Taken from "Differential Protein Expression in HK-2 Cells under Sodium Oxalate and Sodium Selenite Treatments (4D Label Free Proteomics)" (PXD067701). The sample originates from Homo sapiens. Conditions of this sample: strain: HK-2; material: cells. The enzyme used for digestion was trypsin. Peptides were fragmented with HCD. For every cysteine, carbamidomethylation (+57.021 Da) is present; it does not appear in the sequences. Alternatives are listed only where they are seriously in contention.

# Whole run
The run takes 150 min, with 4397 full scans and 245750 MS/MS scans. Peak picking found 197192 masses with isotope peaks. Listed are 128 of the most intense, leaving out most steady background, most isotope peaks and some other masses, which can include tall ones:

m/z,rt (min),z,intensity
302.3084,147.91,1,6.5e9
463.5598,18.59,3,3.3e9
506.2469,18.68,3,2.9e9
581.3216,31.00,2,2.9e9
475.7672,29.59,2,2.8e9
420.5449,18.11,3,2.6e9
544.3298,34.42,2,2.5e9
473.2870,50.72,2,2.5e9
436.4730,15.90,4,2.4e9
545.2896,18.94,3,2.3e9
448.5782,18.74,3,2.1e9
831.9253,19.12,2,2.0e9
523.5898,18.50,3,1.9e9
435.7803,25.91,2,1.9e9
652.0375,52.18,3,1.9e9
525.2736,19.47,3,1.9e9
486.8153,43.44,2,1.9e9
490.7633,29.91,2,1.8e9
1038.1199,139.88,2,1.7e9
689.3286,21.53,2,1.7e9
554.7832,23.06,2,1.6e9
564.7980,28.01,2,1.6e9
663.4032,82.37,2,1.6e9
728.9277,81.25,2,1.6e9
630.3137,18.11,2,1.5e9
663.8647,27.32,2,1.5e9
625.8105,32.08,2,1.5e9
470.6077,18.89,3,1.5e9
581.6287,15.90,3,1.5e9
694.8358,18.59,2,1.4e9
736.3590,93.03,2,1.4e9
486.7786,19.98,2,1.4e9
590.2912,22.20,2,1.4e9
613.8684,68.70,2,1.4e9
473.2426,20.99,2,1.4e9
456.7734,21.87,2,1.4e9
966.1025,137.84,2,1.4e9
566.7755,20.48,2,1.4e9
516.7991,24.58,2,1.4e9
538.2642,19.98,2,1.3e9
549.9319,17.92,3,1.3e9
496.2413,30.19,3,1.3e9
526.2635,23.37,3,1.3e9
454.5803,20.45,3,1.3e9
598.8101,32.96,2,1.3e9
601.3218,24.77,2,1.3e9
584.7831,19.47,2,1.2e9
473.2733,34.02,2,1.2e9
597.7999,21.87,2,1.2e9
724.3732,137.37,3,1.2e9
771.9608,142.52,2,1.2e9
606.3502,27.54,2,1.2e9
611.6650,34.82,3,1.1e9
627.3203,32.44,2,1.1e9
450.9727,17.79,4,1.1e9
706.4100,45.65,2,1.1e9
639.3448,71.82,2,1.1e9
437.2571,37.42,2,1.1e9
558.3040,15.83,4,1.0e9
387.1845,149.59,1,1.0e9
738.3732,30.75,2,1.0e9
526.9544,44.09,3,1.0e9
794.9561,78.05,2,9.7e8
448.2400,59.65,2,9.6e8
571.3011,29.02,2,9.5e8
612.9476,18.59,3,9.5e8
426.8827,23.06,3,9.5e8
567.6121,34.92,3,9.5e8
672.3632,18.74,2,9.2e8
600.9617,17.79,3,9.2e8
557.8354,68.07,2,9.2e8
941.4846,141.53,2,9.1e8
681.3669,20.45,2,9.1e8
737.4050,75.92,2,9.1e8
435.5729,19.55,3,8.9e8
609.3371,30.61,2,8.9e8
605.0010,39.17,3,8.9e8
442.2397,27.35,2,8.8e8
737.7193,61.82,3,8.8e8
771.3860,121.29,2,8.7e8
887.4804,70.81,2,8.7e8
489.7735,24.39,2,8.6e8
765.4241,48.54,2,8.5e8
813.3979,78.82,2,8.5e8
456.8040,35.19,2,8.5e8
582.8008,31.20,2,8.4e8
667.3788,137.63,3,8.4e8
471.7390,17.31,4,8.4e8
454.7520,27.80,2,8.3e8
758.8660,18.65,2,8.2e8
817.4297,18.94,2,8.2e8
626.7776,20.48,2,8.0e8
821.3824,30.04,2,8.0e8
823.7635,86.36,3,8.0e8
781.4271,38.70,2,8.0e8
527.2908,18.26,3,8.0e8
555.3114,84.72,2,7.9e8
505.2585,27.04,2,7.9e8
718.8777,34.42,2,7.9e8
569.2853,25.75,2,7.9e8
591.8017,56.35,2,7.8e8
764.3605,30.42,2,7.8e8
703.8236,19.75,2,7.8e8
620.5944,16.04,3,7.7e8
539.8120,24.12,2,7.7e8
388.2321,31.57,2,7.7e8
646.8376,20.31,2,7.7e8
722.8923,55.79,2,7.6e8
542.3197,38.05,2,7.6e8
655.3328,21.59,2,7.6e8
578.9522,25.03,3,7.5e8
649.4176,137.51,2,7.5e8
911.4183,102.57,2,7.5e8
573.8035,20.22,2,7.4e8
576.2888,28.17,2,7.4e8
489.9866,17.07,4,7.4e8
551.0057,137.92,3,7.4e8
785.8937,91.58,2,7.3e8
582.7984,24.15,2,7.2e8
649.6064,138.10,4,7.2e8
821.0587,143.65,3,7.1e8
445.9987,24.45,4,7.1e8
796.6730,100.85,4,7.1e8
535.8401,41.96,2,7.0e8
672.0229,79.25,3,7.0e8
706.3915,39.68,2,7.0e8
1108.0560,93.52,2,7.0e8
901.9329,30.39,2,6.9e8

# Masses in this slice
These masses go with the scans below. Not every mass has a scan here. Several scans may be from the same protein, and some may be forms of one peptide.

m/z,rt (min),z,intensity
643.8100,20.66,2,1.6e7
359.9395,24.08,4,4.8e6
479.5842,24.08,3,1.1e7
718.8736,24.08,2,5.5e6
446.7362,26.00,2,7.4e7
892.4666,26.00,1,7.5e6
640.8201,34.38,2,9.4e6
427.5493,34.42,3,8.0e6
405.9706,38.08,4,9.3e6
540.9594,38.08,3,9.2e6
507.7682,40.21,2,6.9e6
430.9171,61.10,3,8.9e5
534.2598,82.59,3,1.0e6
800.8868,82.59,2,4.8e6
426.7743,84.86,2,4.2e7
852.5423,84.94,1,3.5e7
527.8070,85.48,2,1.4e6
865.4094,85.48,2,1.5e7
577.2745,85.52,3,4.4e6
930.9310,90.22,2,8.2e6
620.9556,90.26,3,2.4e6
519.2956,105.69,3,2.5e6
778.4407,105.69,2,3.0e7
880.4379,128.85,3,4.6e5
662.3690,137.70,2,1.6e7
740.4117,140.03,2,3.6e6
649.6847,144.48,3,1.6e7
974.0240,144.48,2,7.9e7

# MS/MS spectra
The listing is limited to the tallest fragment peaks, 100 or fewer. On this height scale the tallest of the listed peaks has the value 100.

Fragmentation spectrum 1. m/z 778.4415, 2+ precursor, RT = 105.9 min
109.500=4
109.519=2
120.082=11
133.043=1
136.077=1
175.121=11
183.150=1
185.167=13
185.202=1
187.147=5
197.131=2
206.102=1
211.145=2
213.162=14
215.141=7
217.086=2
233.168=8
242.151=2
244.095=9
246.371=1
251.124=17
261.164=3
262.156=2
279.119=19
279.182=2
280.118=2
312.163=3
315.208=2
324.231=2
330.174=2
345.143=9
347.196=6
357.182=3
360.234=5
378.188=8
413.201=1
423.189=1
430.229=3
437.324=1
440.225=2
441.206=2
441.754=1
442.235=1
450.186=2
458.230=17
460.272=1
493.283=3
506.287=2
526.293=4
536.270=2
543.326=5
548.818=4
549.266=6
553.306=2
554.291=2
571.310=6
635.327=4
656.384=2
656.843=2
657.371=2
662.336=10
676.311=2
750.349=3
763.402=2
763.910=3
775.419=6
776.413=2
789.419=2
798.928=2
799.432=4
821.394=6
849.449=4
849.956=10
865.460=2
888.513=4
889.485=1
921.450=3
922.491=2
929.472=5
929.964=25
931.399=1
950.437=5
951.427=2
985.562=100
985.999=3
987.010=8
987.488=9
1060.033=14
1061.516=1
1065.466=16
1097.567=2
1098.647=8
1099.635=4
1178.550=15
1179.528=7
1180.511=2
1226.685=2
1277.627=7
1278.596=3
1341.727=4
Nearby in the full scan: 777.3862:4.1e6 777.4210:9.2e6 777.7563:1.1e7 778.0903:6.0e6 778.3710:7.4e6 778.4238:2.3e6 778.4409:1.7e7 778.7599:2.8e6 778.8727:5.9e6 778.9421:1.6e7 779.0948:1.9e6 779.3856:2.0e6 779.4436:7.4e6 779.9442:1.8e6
Rank 1: LTDQLPLIIVCDR, 0.99
From: Clathrin heavy chain 1 (CLTC, Q00610) (or a close relative)
Fragment ions: {"y8": 985.562, "b4": 458.230, "y1": 175.121, "y5": 662.336, "internal-TDQ": 345.143, "y9": 1098.647, "b2": 215.141, "y6": 775.419, "b5": 571.310, "a2": 187.147, "y11": 1341.727, "y7": 888.513, "y8++": 493.283, "internal-DQL": 357.182, "b3-H2O": 312.163, "y3": 450.186, "b4-H2O": 440.225, "b2-H2O": 197.131, "b3": 330.174, "b5-H2O": 553.306, "b4-NH3": 441.206, "internal-LPL": 324.231, "y10": 1226.685, "b5-NH3": 554.291, "immonium C(cam)": 133.043}
Likely also present: MFVLDEADEMLSR (2+, m/z 778.37): y2 262.156, b2 279.119, b3 378.188, y5 635.327, y6 750.349, y7 821.394, y8 950.437, y9 1065.466, y10 1178.550

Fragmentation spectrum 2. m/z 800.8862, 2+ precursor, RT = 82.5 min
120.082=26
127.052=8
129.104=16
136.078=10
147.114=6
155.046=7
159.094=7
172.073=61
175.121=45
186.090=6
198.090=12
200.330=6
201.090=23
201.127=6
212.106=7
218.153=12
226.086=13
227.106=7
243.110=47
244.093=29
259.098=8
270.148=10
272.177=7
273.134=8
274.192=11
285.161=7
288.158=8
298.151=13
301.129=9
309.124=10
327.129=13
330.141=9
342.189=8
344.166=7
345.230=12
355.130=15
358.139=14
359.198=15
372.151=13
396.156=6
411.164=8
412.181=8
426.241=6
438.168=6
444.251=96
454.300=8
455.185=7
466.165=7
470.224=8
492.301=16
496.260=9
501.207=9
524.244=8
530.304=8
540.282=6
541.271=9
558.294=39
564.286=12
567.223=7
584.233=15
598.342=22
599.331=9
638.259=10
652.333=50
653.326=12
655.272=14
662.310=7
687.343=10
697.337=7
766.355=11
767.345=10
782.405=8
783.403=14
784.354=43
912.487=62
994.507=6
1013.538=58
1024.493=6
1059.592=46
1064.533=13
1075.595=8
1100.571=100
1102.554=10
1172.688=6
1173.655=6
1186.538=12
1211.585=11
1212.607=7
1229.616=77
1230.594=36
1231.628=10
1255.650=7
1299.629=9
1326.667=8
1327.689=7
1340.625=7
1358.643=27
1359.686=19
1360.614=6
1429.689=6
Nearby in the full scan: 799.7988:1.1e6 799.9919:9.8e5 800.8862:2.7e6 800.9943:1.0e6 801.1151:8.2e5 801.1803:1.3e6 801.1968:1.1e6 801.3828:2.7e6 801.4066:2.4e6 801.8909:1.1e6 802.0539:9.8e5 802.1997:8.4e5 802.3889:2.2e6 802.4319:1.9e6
Rank 1: GNAEESTLFCFAVR, 0.99
From: Clathrin heavy chain 1 (CLTC, Q00610)
Fragment ions: {"y9": 1100.571, "y10": 1229.616, "y7": 912.487, "b2": 172.073, "y8": 1013.538, "y5": 652.333, "b3": 243.110, "y1": 175.121, "b8-H2O": 784.354, "y11": 1358.643, "immonium F": 120.082, "internal-AE": 201.090, "y4": 492.301, "b4-NH3": 355.130, "b4": 372.151, "b3-NH3": 226.086, "y3": 345.230, "y10-H2O": 1211.585, "y2": 274.192, "b5": 501.207, "internal-EE": 259.098, "b2-NH3": 155.046, "y10-NH3": 1212.607, "internal-NA": 186.090, "y12": 1429.689}

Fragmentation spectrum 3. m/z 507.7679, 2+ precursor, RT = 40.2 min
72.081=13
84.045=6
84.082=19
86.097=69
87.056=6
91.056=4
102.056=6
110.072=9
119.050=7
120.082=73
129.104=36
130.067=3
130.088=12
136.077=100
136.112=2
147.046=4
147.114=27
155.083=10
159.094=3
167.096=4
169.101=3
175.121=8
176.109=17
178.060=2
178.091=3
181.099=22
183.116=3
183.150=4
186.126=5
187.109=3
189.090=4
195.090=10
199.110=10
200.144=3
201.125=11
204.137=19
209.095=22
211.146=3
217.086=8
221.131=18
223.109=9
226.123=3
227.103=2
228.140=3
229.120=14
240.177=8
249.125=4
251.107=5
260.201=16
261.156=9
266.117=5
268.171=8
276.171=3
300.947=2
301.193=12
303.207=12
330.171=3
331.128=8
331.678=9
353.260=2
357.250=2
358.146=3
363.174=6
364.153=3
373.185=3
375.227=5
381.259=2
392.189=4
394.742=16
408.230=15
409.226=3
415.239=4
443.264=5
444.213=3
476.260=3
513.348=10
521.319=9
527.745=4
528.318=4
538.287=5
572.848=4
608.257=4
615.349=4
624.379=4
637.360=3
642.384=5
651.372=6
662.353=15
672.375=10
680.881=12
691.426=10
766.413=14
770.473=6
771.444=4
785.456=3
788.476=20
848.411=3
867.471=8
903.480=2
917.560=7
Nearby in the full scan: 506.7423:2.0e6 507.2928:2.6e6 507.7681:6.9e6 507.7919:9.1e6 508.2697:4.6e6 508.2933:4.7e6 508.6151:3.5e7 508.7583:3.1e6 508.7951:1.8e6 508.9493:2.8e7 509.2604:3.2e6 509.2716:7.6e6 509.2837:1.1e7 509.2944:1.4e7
Rank 1: FTDLYDIK, 0.85
From: Clathrin heavy chain 1 (CLTC, Q00610)
Fragment ions: {"immonium Y": 136.077, "immonium F": 120.082, "immonium L/I": 86.097, "y1-H2O": 129.104, "y1": 147.114, "immonium K-NH3": 84.082, "a2": 221.131, "y2": 260.201, "y6": 766.413, "y1-NH3": 130.088, "y5": 651.372, "y4": 538.287, "y3": 375.227, "b2": 249.125, "b3": 364.153, "internal-TDL": 330.171}

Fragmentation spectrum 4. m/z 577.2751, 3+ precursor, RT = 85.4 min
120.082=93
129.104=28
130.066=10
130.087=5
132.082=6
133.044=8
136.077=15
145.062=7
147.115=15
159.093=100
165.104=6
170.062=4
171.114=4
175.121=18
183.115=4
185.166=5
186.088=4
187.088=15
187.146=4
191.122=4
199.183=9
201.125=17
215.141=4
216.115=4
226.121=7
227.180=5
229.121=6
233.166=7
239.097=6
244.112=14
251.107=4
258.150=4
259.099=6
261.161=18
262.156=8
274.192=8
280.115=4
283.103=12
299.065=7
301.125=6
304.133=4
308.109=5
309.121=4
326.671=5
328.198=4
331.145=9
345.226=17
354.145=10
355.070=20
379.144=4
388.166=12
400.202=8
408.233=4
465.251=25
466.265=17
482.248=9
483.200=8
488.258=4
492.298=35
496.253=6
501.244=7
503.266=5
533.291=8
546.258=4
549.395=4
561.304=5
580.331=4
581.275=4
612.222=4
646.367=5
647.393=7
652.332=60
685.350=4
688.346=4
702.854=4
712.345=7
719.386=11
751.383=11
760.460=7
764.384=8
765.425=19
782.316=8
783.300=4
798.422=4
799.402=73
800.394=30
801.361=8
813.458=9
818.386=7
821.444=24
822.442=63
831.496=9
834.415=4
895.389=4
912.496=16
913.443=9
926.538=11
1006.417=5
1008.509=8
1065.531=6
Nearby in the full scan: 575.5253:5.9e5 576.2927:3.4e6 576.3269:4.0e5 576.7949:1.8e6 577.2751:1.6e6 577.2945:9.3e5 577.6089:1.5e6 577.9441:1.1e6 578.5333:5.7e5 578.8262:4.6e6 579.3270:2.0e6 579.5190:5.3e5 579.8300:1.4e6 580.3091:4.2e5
Relative to scan 2, the neutral mass is about 129.05 Da heavier. Shared peaks include that scan's y1, y2, y3, y4, y5 and y7.
Rank 1: EGNAEESTLFCFAVR, 0.90
From: Clathrin heavy chain 1 (CLTC, Q00610)
Fragment ions: {"immonium F": 120.082, "y6": 799.402, "y5": 652.332, "y4": 492.298, "y1": 175.121, "y3": 345.226, "y7": 912.496, "b3-H2O": 283.103, "b4-H2O": 354.145, "immonium C(cam)": 133.044, "y2": 274.192, "y6++": 400.202, "y5++": 326.671, "b6-H2O": 612.222, "y3-NH3": 328.198}

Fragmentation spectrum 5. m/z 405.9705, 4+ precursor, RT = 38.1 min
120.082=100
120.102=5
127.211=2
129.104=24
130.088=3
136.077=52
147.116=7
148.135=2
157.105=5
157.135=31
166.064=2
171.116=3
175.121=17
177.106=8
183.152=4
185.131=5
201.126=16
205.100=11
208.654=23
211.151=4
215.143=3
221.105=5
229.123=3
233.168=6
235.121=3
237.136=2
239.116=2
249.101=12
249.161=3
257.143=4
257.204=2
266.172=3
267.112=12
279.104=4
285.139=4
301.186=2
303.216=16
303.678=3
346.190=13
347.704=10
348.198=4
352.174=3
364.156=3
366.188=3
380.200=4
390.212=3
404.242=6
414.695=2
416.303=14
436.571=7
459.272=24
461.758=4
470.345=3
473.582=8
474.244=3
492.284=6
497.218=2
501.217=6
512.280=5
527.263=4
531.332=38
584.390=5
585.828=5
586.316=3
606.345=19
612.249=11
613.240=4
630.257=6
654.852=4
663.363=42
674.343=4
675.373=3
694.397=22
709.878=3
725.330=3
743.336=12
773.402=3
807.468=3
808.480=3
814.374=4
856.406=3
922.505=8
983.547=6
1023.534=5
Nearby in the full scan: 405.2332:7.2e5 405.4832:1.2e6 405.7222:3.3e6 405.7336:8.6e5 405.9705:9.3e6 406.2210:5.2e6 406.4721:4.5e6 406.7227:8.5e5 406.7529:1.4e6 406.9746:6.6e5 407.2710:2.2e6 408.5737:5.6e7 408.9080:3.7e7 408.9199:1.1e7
Rank 1: ALEHFTDLYDIKR, 0.99
From: Clathrin heavy chain 1 (CLTC, Q00610)
Fragment ions: {"immonium F": 120.082, "immonium Y": 136.077, "y4": 531.332, "a2": 157.135, "y3++": 208.654, "y5": 694.397, "y1": 175.121, "y2": 303.216, "y3": 416.303, "internal-EH": 267.112, "internal-EH-H2O": 249.101, "y5++": 347.704, "y7": 922.505, "y10+++": 436.571, "y6++": 404.242, "internal-HFTD": 501.217, "b2": 185.131, "y8++": 512.280, "y8": 1023.534, "y7++": 461.758, "b7": 814.374, "internal-LEHF": 527.263, "internal-HF-CO": 257.143, "internal-HF": 285.139, "internal-FTD": 364.156, "y6": 807.468, "y4++": 266.172, "internal-EH-CO": 239.116}

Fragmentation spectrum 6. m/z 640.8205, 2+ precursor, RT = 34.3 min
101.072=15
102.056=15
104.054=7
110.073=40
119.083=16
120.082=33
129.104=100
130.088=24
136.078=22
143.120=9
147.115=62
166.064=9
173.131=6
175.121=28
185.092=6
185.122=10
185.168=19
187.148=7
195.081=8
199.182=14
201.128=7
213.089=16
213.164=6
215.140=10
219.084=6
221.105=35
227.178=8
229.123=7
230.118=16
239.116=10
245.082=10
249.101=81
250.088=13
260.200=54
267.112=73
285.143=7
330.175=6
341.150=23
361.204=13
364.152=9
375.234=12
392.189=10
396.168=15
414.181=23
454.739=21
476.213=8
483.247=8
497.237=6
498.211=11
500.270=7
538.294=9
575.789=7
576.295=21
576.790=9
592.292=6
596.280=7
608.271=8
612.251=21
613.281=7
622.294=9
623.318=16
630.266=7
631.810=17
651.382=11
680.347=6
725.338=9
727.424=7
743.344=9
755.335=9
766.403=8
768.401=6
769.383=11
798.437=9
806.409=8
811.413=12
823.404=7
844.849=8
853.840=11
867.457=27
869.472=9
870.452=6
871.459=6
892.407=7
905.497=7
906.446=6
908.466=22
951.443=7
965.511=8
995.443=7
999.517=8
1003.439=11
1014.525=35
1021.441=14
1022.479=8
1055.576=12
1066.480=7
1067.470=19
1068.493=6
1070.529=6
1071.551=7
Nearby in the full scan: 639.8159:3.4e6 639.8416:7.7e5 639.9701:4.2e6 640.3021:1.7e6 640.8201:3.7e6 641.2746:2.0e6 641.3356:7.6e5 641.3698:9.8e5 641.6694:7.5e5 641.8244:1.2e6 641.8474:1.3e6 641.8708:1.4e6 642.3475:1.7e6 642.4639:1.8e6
Compared with scan 3, this peptide measures about 266.11 Da heavier. The peaks in common include scan 3's y1, y2, y4, y5 and y6. Moved by the same mass: that scan's b3 to 630.266 (b5 here).
Rank 1: EHFTDLYDIK, 0.99
From: Clathrin heavy chain 1 (CLTC, Q00610)
Fragment ions: {"y1-H2O": 129.104, "b2-H2O": 249.101, "b2": 267.112, "y1": 147.115, "y2": 260.200, "immonium H": 110.073, "y8": 1014.525, "immonium F": 120.082, "y7": 867.457, "y1-NH3": 130.088, "b3": 414.181, "immonium Y": 136.078, "y9++": 576.295, "b5-H2O": 612.251, "precursor-H2O++": 631.810, "b3-H2O": 396.168, "a1": 102.056, "b8": 1021.441, "y5": 651.382, "internal-DLY": 392.189, "a2": 239.116, "internal-FTD": 364.152, "b6-H2O": 725.338, "b6": 743.344, "y4": 538.294, "y6": 766.403, "internal-DL-CO": 201.128, "b5": 630.266, "internal-DL": 229.123}

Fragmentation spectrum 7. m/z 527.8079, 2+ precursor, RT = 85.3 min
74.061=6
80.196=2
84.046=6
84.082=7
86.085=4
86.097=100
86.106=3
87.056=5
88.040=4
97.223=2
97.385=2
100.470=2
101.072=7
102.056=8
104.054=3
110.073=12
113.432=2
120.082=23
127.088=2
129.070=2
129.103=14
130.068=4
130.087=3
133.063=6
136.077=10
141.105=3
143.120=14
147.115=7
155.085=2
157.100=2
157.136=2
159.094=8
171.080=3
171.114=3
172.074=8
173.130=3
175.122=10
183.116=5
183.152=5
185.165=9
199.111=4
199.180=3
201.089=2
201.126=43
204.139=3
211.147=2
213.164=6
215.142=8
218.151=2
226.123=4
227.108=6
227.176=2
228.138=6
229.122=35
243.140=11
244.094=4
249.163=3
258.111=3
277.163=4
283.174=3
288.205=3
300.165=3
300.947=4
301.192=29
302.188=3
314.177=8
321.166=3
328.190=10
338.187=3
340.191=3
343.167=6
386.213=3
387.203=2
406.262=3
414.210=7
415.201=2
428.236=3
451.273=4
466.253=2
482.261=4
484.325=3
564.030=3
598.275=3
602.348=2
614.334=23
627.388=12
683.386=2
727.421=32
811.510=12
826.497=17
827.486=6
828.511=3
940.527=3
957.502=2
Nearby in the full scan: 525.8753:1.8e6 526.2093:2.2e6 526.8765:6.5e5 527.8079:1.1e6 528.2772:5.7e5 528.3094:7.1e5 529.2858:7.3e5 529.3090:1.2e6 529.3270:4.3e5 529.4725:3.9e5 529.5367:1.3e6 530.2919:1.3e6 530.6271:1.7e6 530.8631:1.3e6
Rank 1: DLVLYLYR, 0.99
From: Clathrin heavy chain 1 (CLTC, Q00610) (or a close relative)
Fragment ions: {"immonium L/I": 86.097, "a2": 201.126, "b2": 229.122, "y5": 727.421, "y4": 614.334, "y6": 826.497, "immonium Y": 136.077, "b3": 328.190, "y1": 175.122, "internal-LV": 213.164, "a1": 88.040, "y3": 451.273, "y2": 338.187, "y2-NH3": 321.166}

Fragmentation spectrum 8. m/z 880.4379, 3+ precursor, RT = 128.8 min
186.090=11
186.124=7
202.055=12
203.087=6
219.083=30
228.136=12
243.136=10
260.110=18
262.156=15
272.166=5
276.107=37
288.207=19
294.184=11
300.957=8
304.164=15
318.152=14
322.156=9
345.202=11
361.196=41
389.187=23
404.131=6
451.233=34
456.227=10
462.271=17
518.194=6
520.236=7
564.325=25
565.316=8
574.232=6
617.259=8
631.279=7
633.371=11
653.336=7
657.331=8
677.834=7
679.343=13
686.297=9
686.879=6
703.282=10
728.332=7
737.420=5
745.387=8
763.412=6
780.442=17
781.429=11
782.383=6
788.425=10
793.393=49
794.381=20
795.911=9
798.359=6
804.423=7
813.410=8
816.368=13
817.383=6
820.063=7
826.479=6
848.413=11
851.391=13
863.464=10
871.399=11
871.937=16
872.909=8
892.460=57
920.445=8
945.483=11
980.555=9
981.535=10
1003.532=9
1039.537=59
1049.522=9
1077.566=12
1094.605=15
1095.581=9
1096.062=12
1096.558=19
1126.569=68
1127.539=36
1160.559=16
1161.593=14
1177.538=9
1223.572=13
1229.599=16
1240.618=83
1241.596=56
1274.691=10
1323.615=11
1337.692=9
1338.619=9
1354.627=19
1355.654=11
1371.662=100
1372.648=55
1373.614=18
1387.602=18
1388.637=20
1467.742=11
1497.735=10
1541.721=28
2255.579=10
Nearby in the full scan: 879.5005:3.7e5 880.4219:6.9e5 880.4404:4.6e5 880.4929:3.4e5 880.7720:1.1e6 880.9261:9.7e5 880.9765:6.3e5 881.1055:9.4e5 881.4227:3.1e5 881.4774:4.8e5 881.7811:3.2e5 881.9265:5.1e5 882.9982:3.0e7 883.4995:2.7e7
Rank 1: GQCDLELINVCNENSLFK(carb)SLSR, 0.40
From: Clathrin heavy chain 1 (CLTC, Q00610), if the peptide is right
Fragment ions: {"y4": 462.271, "y6": 780.442, "y2": 262.156, "y9": 1094.605, "b7": 816.368, "y9-NH3": 1077.566, "y5": 633.371, "b2": 186.090, "b6": 703.282, "y12": 1497.735, "y11": 1337.692, "y8": 980.555, "b5": 574.232, "b7-H2O": 798.359, "y6-NH3": 763.412}

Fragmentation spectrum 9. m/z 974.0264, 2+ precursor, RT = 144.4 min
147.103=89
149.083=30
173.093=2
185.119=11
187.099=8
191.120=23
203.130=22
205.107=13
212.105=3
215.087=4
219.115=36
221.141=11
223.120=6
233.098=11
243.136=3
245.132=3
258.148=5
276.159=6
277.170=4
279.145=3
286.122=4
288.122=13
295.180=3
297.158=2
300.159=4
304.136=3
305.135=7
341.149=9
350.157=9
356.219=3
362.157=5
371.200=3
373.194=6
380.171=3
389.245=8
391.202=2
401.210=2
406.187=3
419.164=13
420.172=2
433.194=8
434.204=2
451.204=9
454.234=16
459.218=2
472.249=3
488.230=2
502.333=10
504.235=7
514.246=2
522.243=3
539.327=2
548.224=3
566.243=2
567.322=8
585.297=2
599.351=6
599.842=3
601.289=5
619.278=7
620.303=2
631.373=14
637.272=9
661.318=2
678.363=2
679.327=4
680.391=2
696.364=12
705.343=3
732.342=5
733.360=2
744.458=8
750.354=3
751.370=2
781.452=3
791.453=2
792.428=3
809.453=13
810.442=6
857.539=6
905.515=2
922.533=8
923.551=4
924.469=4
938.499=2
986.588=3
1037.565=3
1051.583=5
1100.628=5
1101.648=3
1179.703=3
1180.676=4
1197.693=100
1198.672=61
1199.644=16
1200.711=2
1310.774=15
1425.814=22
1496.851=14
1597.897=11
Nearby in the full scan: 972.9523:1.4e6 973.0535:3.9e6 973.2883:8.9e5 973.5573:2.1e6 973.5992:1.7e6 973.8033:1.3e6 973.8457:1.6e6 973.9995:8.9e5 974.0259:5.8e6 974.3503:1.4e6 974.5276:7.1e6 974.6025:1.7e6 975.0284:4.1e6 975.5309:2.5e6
Rank 1: AFMTADLPNELIELLEK, 0.99
From: Clathrin heavy chain 1 (CLTC, Q00610) (or a close relative)
Fragment ions: {"y10": 1197.693, "b2": 219.115, "a2": 191.120, "y12": 1425.814, "internal-LPNE": 454.234, "y11": 1310.774, "y5": 631.373, "y13": 1496.851, "internal-MTAD": 419.164, "internal-TAD": 288.122, "internal-PNELIE": 696.364, "y14": 1597.897, "y4": 502.333, "b4": 451.204, "b3": 350.157, "internal-PNE": 341.149, "b6": 637.272, "y6": 744.458, "b4-H2O": 433.194, "internal-PNELI": 567.322, "y3": 389.245, "b5-H2O": 504.235, "y7": 857.539, "y2": 276.159, "y10++": 599.351, "b7-H2O": 732.342, "y9": 1100.628, "internal-FMT-H2O": 362.157, "y2-H2O": 258.148, "internal-ADL": 300.159, "b7": 750.354, "internal-FMT": 380.171, "b5": 522.243, "internal-MTA": 304.136, "y8": 986.588, "internal-ELI": 356.219, "internal-TADL": 401.210, "y16++": 938.499}

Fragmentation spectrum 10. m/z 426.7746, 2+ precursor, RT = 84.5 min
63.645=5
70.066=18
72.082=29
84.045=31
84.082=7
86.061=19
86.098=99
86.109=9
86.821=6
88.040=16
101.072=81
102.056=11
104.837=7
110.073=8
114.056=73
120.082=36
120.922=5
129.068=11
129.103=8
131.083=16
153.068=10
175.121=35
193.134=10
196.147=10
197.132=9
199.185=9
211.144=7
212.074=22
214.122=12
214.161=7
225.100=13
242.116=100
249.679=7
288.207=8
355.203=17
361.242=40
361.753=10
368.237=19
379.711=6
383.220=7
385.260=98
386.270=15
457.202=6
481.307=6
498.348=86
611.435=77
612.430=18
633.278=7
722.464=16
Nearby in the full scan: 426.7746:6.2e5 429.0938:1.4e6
Rank 1: (ac)-AQILPIR, 0.90
From: Clathrin heavy chain 1 (CLTC, Q00610)
Fragment ions: {"b2": 242.116, "immonium L/I": 86.098, "y3": 385.260, "y4": 498.348, "immonium Q": 101.072, "y5": 611.435, "b1": 114.056, "y1": 175.121, "immonium Q-NH3": 84.045, "y3-NH3": 368.237, "a1": 86.061, "immonium P": 70.066, "b3": 355.203, "y6-NH3": 722.464, "a2": 214.122, "y2": 288.207, "y4++": 249.679}

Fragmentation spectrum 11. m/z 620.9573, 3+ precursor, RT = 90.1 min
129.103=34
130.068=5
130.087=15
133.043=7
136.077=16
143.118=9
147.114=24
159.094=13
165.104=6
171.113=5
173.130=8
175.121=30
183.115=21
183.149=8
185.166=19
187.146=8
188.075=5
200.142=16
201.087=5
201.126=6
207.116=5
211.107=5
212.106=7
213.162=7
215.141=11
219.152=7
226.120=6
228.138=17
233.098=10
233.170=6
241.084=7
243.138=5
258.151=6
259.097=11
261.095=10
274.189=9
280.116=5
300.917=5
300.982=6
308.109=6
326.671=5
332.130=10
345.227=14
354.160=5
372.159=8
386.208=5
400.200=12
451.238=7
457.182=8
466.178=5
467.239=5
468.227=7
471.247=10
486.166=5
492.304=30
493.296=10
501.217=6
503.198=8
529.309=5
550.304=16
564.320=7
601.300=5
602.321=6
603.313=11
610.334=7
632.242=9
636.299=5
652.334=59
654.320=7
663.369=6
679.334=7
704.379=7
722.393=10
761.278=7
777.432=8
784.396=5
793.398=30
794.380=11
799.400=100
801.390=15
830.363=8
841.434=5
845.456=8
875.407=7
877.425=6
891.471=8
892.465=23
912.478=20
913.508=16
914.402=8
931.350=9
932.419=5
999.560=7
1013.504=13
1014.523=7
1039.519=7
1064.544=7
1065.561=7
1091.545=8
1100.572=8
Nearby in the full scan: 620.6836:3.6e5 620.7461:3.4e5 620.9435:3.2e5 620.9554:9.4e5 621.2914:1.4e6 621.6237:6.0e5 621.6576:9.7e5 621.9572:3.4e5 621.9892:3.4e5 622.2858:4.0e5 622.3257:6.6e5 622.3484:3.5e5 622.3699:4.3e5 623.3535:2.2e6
Against scan 4, this peptide measures about 131.05 Da heavier. Shared peaks include that scan's y2, y3, y4, y5, y5++, y6, y6++ and y7.
Rank 1: MEGNAEESTLFCFAVR, 0.99
From: Clathrin heavy chain 1 (CLTC, Q00610)
Fragment ions: {"y6": 799.400, "y5": 652.334, "y4": 492.304, "y1": 175.121, "y7": 912.478, "y3": 345.227, "y6++": 400.200, "b2": 261.095, "a2": 233.098, "b6": 632.242, "y2": 274.189, "b9-H2O": 931.350, "y9": 1100.572, "b5": 503.198, "b7": 761.278, "immonium C(cam)": 133.043, "b5-NH3": 486.166, "y5++": 326.671}
Likely also present: LVEEIEQMNNLFQQK (3+, m/z 621.66): y1 147.114, b2 213.162, b4 471.247, y4 550.304, y6 777.432, b7 841.434

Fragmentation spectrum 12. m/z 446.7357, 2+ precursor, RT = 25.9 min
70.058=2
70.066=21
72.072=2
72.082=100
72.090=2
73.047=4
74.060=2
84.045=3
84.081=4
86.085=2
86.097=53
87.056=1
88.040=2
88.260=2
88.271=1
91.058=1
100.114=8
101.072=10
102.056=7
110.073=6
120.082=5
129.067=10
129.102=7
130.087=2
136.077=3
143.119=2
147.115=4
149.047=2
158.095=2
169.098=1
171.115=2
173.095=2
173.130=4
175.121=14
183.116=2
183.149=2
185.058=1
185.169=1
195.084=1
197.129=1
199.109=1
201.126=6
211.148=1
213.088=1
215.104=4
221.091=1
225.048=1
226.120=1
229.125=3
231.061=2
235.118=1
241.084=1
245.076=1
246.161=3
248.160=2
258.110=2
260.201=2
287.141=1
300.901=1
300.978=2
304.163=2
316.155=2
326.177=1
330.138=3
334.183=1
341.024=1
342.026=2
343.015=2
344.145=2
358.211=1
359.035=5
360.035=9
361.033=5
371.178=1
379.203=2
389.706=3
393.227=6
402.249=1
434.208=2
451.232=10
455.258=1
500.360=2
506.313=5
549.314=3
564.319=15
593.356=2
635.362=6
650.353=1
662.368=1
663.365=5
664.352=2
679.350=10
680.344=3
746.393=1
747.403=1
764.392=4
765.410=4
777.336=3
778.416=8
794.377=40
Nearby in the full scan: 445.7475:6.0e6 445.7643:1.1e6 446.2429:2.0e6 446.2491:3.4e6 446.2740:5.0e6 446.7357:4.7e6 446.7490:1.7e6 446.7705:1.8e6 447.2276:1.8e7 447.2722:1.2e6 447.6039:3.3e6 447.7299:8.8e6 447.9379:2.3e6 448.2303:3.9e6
Rank 1: GAEELFAR, 0.85
From: Clathrin heavy chain 1 (CLTC, Q00610)
Fragment ions: {"immonium L/I": 86.097, "y1": 175.121, "a2": 101.072, "b2": 129.067, "immonium E": 102.056, "y3": 393.227, "y5": 635.362, "immonium F": 120.082, "y4": 506.313, "y6": 764.392, "y2": 246.161, "immonium E-H2O": 84.045, "y1-NH3": 158.095, "b3": 258.110, "y6-H2O": 746.393}

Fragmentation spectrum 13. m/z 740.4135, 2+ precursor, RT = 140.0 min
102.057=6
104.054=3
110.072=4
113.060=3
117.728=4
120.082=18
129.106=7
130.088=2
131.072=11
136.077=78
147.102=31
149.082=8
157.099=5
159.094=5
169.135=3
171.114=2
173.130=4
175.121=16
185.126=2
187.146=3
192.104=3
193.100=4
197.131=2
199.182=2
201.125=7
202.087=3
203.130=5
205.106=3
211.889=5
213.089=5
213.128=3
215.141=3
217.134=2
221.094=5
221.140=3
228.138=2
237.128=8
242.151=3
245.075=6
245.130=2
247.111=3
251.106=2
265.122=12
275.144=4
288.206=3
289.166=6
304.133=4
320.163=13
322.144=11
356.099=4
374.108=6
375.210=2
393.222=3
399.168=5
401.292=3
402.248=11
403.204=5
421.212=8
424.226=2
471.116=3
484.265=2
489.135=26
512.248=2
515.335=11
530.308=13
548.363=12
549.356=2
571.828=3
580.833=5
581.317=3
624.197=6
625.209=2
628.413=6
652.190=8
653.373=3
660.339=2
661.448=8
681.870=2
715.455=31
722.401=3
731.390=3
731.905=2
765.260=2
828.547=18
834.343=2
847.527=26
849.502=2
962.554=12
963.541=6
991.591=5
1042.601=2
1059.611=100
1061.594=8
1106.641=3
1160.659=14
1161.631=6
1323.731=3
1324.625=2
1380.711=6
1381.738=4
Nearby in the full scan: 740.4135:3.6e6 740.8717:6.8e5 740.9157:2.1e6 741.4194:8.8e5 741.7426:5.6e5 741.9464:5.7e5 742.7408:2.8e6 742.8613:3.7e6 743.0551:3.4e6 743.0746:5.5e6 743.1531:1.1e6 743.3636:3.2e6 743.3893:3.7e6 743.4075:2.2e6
Rank 1: VGYTPDWIFLLR, 0.99
From: Clathrin heavy chain 1 (CLTC, Q00610) (or a close relative)
Fragment ions: {"y8": 1059.611, "immonium Y": 136.077, "y6": 847.527, "immonium F": 120.082, "y1": 175.121, "y9": 1160.659, "b3": 320.163, "y8++": 530.308, "y7": 962.554, "internal-YT": 265.122, "y4": 548.363, "internal-GYT": 322.144, "internal-YT-CO": 237.128, "y5": 661.448, "b4": 421.212, "a2": 129.106, "b4-H2O": 403.204, "y9++": 580.833, "b2": 157.099, "internal-PDW": 399.168, "internal-PD": 213.089, "immonium W": 159.094, "internal-GY": 221.094, "internal-GYT-H2O": 304.133, "internal-GY-CO": 193.100, "internal-YT-H2O": 247.111, "y2": 288.206, "y9-H2O++": 571.828, "y3": 401.292, "y10": 1323.731, "precursor-NH3++": 731.905, "y11-H2O++": 681.870}

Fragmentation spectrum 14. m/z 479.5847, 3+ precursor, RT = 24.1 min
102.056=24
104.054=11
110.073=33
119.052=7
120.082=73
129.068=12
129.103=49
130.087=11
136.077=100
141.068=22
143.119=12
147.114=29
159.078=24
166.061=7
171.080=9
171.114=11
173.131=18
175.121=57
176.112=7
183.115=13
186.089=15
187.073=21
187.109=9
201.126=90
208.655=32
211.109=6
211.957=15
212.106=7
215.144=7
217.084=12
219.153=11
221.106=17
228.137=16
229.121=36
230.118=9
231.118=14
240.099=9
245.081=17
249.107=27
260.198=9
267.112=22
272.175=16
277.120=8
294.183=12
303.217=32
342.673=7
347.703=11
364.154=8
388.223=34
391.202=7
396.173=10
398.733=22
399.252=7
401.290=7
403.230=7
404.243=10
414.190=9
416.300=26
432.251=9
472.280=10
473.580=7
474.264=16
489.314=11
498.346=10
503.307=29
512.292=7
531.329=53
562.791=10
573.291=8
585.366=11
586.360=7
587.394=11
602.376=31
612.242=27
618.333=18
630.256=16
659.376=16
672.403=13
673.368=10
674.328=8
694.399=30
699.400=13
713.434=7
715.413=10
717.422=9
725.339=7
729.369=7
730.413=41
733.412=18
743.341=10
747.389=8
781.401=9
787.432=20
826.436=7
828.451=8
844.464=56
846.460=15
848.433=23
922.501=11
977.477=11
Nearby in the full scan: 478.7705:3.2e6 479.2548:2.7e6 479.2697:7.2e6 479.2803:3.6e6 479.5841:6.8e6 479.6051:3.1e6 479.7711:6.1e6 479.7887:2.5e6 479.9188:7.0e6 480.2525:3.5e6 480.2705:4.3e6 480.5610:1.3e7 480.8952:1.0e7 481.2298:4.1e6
Relative to scan 6, this peptide measures about 156.11 Da heavier. Recurring here: scan 6's b2, b5 and b6. Moved by the same mass: that scan's y1 to 303.217 (y2 here), y2 to 416.300 (y3 here), y4 to 694.399 (y5 here), y6 to 922.501 (y7 here).
Rank 1: EHFTDLYDIKR, 0.99
From: Clathrin heavy chain 1 (CLTC, Q00610)
Fragment ions: {"immonium Y": 136.077, "immonium F": 120.082, "y1": 175.121, "y4": 531.329, "immonium H": 110.073, "y2": 303.217, "y3++": 208.655, "y5": 694.399, "b5-H2O": 612.242, "y3": 416.300, "a1": 102.056, "b2": 267.112, "b5": 630.256, "y5++": 347.703, "y7": 922.501, "y6++": 404.243, "b3-H2O": 396.173, "b6": 743.341, "internal-FTD": 364.154, "precursor-H2O+++": 473.580, "b6-H2O": 725.339}

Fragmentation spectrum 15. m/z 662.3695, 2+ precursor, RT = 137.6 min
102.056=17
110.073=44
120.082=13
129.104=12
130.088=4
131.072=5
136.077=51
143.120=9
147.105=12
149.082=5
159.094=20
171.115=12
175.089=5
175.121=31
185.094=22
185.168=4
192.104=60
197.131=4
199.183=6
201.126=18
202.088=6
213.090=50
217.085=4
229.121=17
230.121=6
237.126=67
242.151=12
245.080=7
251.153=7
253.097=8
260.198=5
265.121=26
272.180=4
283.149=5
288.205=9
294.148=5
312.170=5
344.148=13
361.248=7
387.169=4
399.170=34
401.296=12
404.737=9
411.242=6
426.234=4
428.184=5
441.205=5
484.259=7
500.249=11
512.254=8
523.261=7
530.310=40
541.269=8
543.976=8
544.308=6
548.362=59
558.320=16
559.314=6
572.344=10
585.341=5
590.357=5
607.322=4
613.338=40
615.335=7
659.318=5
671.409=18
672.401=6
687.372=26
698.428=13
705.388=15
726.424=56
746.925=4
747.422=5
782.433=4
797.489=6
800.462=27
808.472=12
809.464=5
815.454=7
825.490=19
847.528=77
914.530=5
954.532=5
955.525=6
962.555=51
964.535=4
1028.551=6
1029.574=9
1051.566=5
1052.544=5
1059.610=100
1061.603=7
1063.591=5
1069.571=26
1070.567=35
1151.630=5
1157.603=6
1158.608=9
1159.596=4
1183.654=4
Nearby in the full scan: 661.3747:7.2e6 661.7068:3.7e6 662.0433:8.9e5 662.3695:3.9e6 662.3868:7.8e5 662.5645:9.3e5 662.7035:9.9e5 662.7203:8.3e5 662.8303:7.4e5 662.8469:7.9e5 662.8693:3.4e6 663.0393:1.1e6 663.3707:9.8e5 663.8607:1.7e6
Relative to scan 13, this peptide measures about 156.09 Da lighter. Shared peaks include scan 13's y1, y2, y3, y4, y6, y7, y8 and y8++. Moved by the same mass: that scan's b4 to 265.121 (b2 here).
Rank 1: YTPDWIFLLR, 0.99
From: Clathrin heavy chain 1 (CLTC, Q00610) (or a close relative)
Fragment ions: {"y8": 1059.610, "y6": 847.528, "a2": 237.126, "y4": 548.362, "y7": 962.555, "immonium Y": 136.077, "y8++": 530.310, "internal-PDW": 399.170, "y1": 175.121, "b2": 265.121, "immonium W": 159.094, "immonium F": 120.082, "y3": 401.296, "y2": 288.205, "internal-PDWI": 512.254}

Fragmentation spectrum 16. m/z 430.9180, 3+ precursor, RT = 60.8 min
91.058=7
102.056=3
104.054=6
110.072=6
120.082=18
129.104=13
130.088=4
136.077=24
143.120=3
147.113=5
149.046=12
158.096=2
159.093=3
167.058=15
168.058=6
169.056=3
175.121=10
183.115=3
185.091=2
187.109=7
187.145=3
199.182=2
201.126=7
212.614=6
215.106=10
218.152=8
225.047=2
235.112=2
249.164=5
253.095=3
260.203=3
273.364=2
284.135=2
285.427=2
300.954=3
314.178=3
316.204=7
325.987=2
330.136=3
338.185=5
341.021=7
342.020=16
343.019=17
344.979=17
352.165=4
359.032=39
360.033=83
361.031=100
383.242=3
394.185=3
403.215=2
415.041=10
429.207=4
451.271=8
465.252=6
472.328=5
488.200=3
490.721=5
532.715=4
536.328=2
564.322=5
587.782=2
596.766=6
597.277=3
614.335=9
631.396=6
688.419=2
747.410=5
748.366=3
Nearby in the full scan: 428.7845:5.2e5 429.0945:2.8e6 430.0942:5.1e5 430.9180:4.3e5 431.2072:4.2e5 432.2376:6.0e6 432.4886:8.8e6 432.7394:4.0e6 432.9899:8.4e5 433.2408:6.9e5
Relative to scan 7, this peptide measures about 236.13 Da heavier. Recurring here: scan 7's y1, y2, y3 and y4. Shifted by that mass: that scan's b2 to 465.252 (b4 here), b3 to 564.322 (b5 here).
Rank 1: VHDLVLYLYR, 0.90
From: Clathrin heavy chain 1 (CLTC, Q00610) (or a close relative)
Fragment ions: {"immonium Y": 136.077, "y1": 175.121, "y4": 614.335, "y3": 451.271, "b4": 465.252, "immonium H": 110.072, "b5": 564.322, "y2": 338.185, "b3": 352.165, "a5": 536.328, "y1-NH3": 158.096}

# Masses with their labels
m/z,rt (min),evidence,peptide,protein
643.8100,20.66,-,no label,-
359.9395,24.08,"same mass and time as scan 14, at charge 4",EHFTDLYDIKR,CLTC
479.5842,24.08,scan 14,EHFTDLYDIKR,CLTC
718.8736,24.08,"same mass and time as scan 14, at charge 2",EHFTDLYDIKR,CLTC
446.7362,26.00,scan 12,GAEELFAR,CLTC
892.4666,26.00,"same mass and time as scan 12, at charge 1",GAEELFAR,CLTC
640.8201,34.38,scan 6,EHFTDLYDIK,CLTC
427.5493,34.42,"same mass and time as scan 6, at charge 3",EHFTDLYDIK,CLTC
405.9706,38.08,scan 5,ALEHFTDLYDIKR,CLTC
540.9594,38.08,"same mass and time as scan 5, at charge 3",ALEHFTDLYDIKR,CLTC
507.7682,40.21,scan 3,FTDLYDIK,CLTC
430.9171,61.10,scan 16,VHDLVLYLYR,CLTC (or a close relative)
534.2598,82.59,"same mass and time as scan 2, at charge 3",GNAEESTLFCFAVR,CLTC
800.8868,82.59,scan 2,GNAEESTLFCFAVR,CLTC
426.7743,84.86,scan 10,(ac)-AQILPIR,CLTC
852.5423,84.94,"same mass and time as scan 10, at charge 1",(ac)-AQILPIR,CLTC
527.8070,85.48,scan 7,DLVLYLYR,CLTC (or a close relative)
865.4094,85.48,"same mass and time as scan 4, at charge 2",EGNAEESTLFCFAVR,CLTC
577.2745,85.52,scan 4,EGNAEESTLFCFAVR,CLTC
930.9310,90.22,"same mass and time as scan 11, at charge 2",MEGNAEESTLFCFAVR,CLTC
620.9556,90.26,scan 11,MEGNAEESTLFCFAVR,CLTC
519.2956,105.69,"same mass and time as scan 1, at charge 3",LTDQLPLIIVCDR,CLTC (or a close relative)
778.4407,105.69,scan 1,LTDQLPLIIVCDR,CLTC (or a close relative)
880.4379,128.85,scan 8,GQCDLELINVCNENSLFK(carb)SLSR (only a guess),"CLTC, if the peptide is right"
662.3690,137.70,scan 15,YTPDWIFLLR,CLTC (or a close relative)
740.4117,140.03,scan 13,VGYTPDWIFLLR,CLTC (or a close relative)
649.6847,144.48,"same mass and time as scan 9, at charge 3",AFMTADLPNELIELLEK,CLTC (or a close relative)
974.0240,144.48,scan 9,AFMTADLPNELIELLEK,CLTC (or a close relative)

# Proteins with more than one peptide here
- Scans 1, 2, 3, 4, 5, 6, 7, 9, 10, 11, 12, 13, 14, 15 and 16: 15 peptides of Clathrin heavy chain 1 (CLTC, Q00610). These scans cover residues 2-8, 206-221, 359-366, 508-519, 626-638, 768-780, 784-793 and 994-1010 of its 1675 residues. 6 of the peptides could also come from a close relative. Scan 8 may belong here too.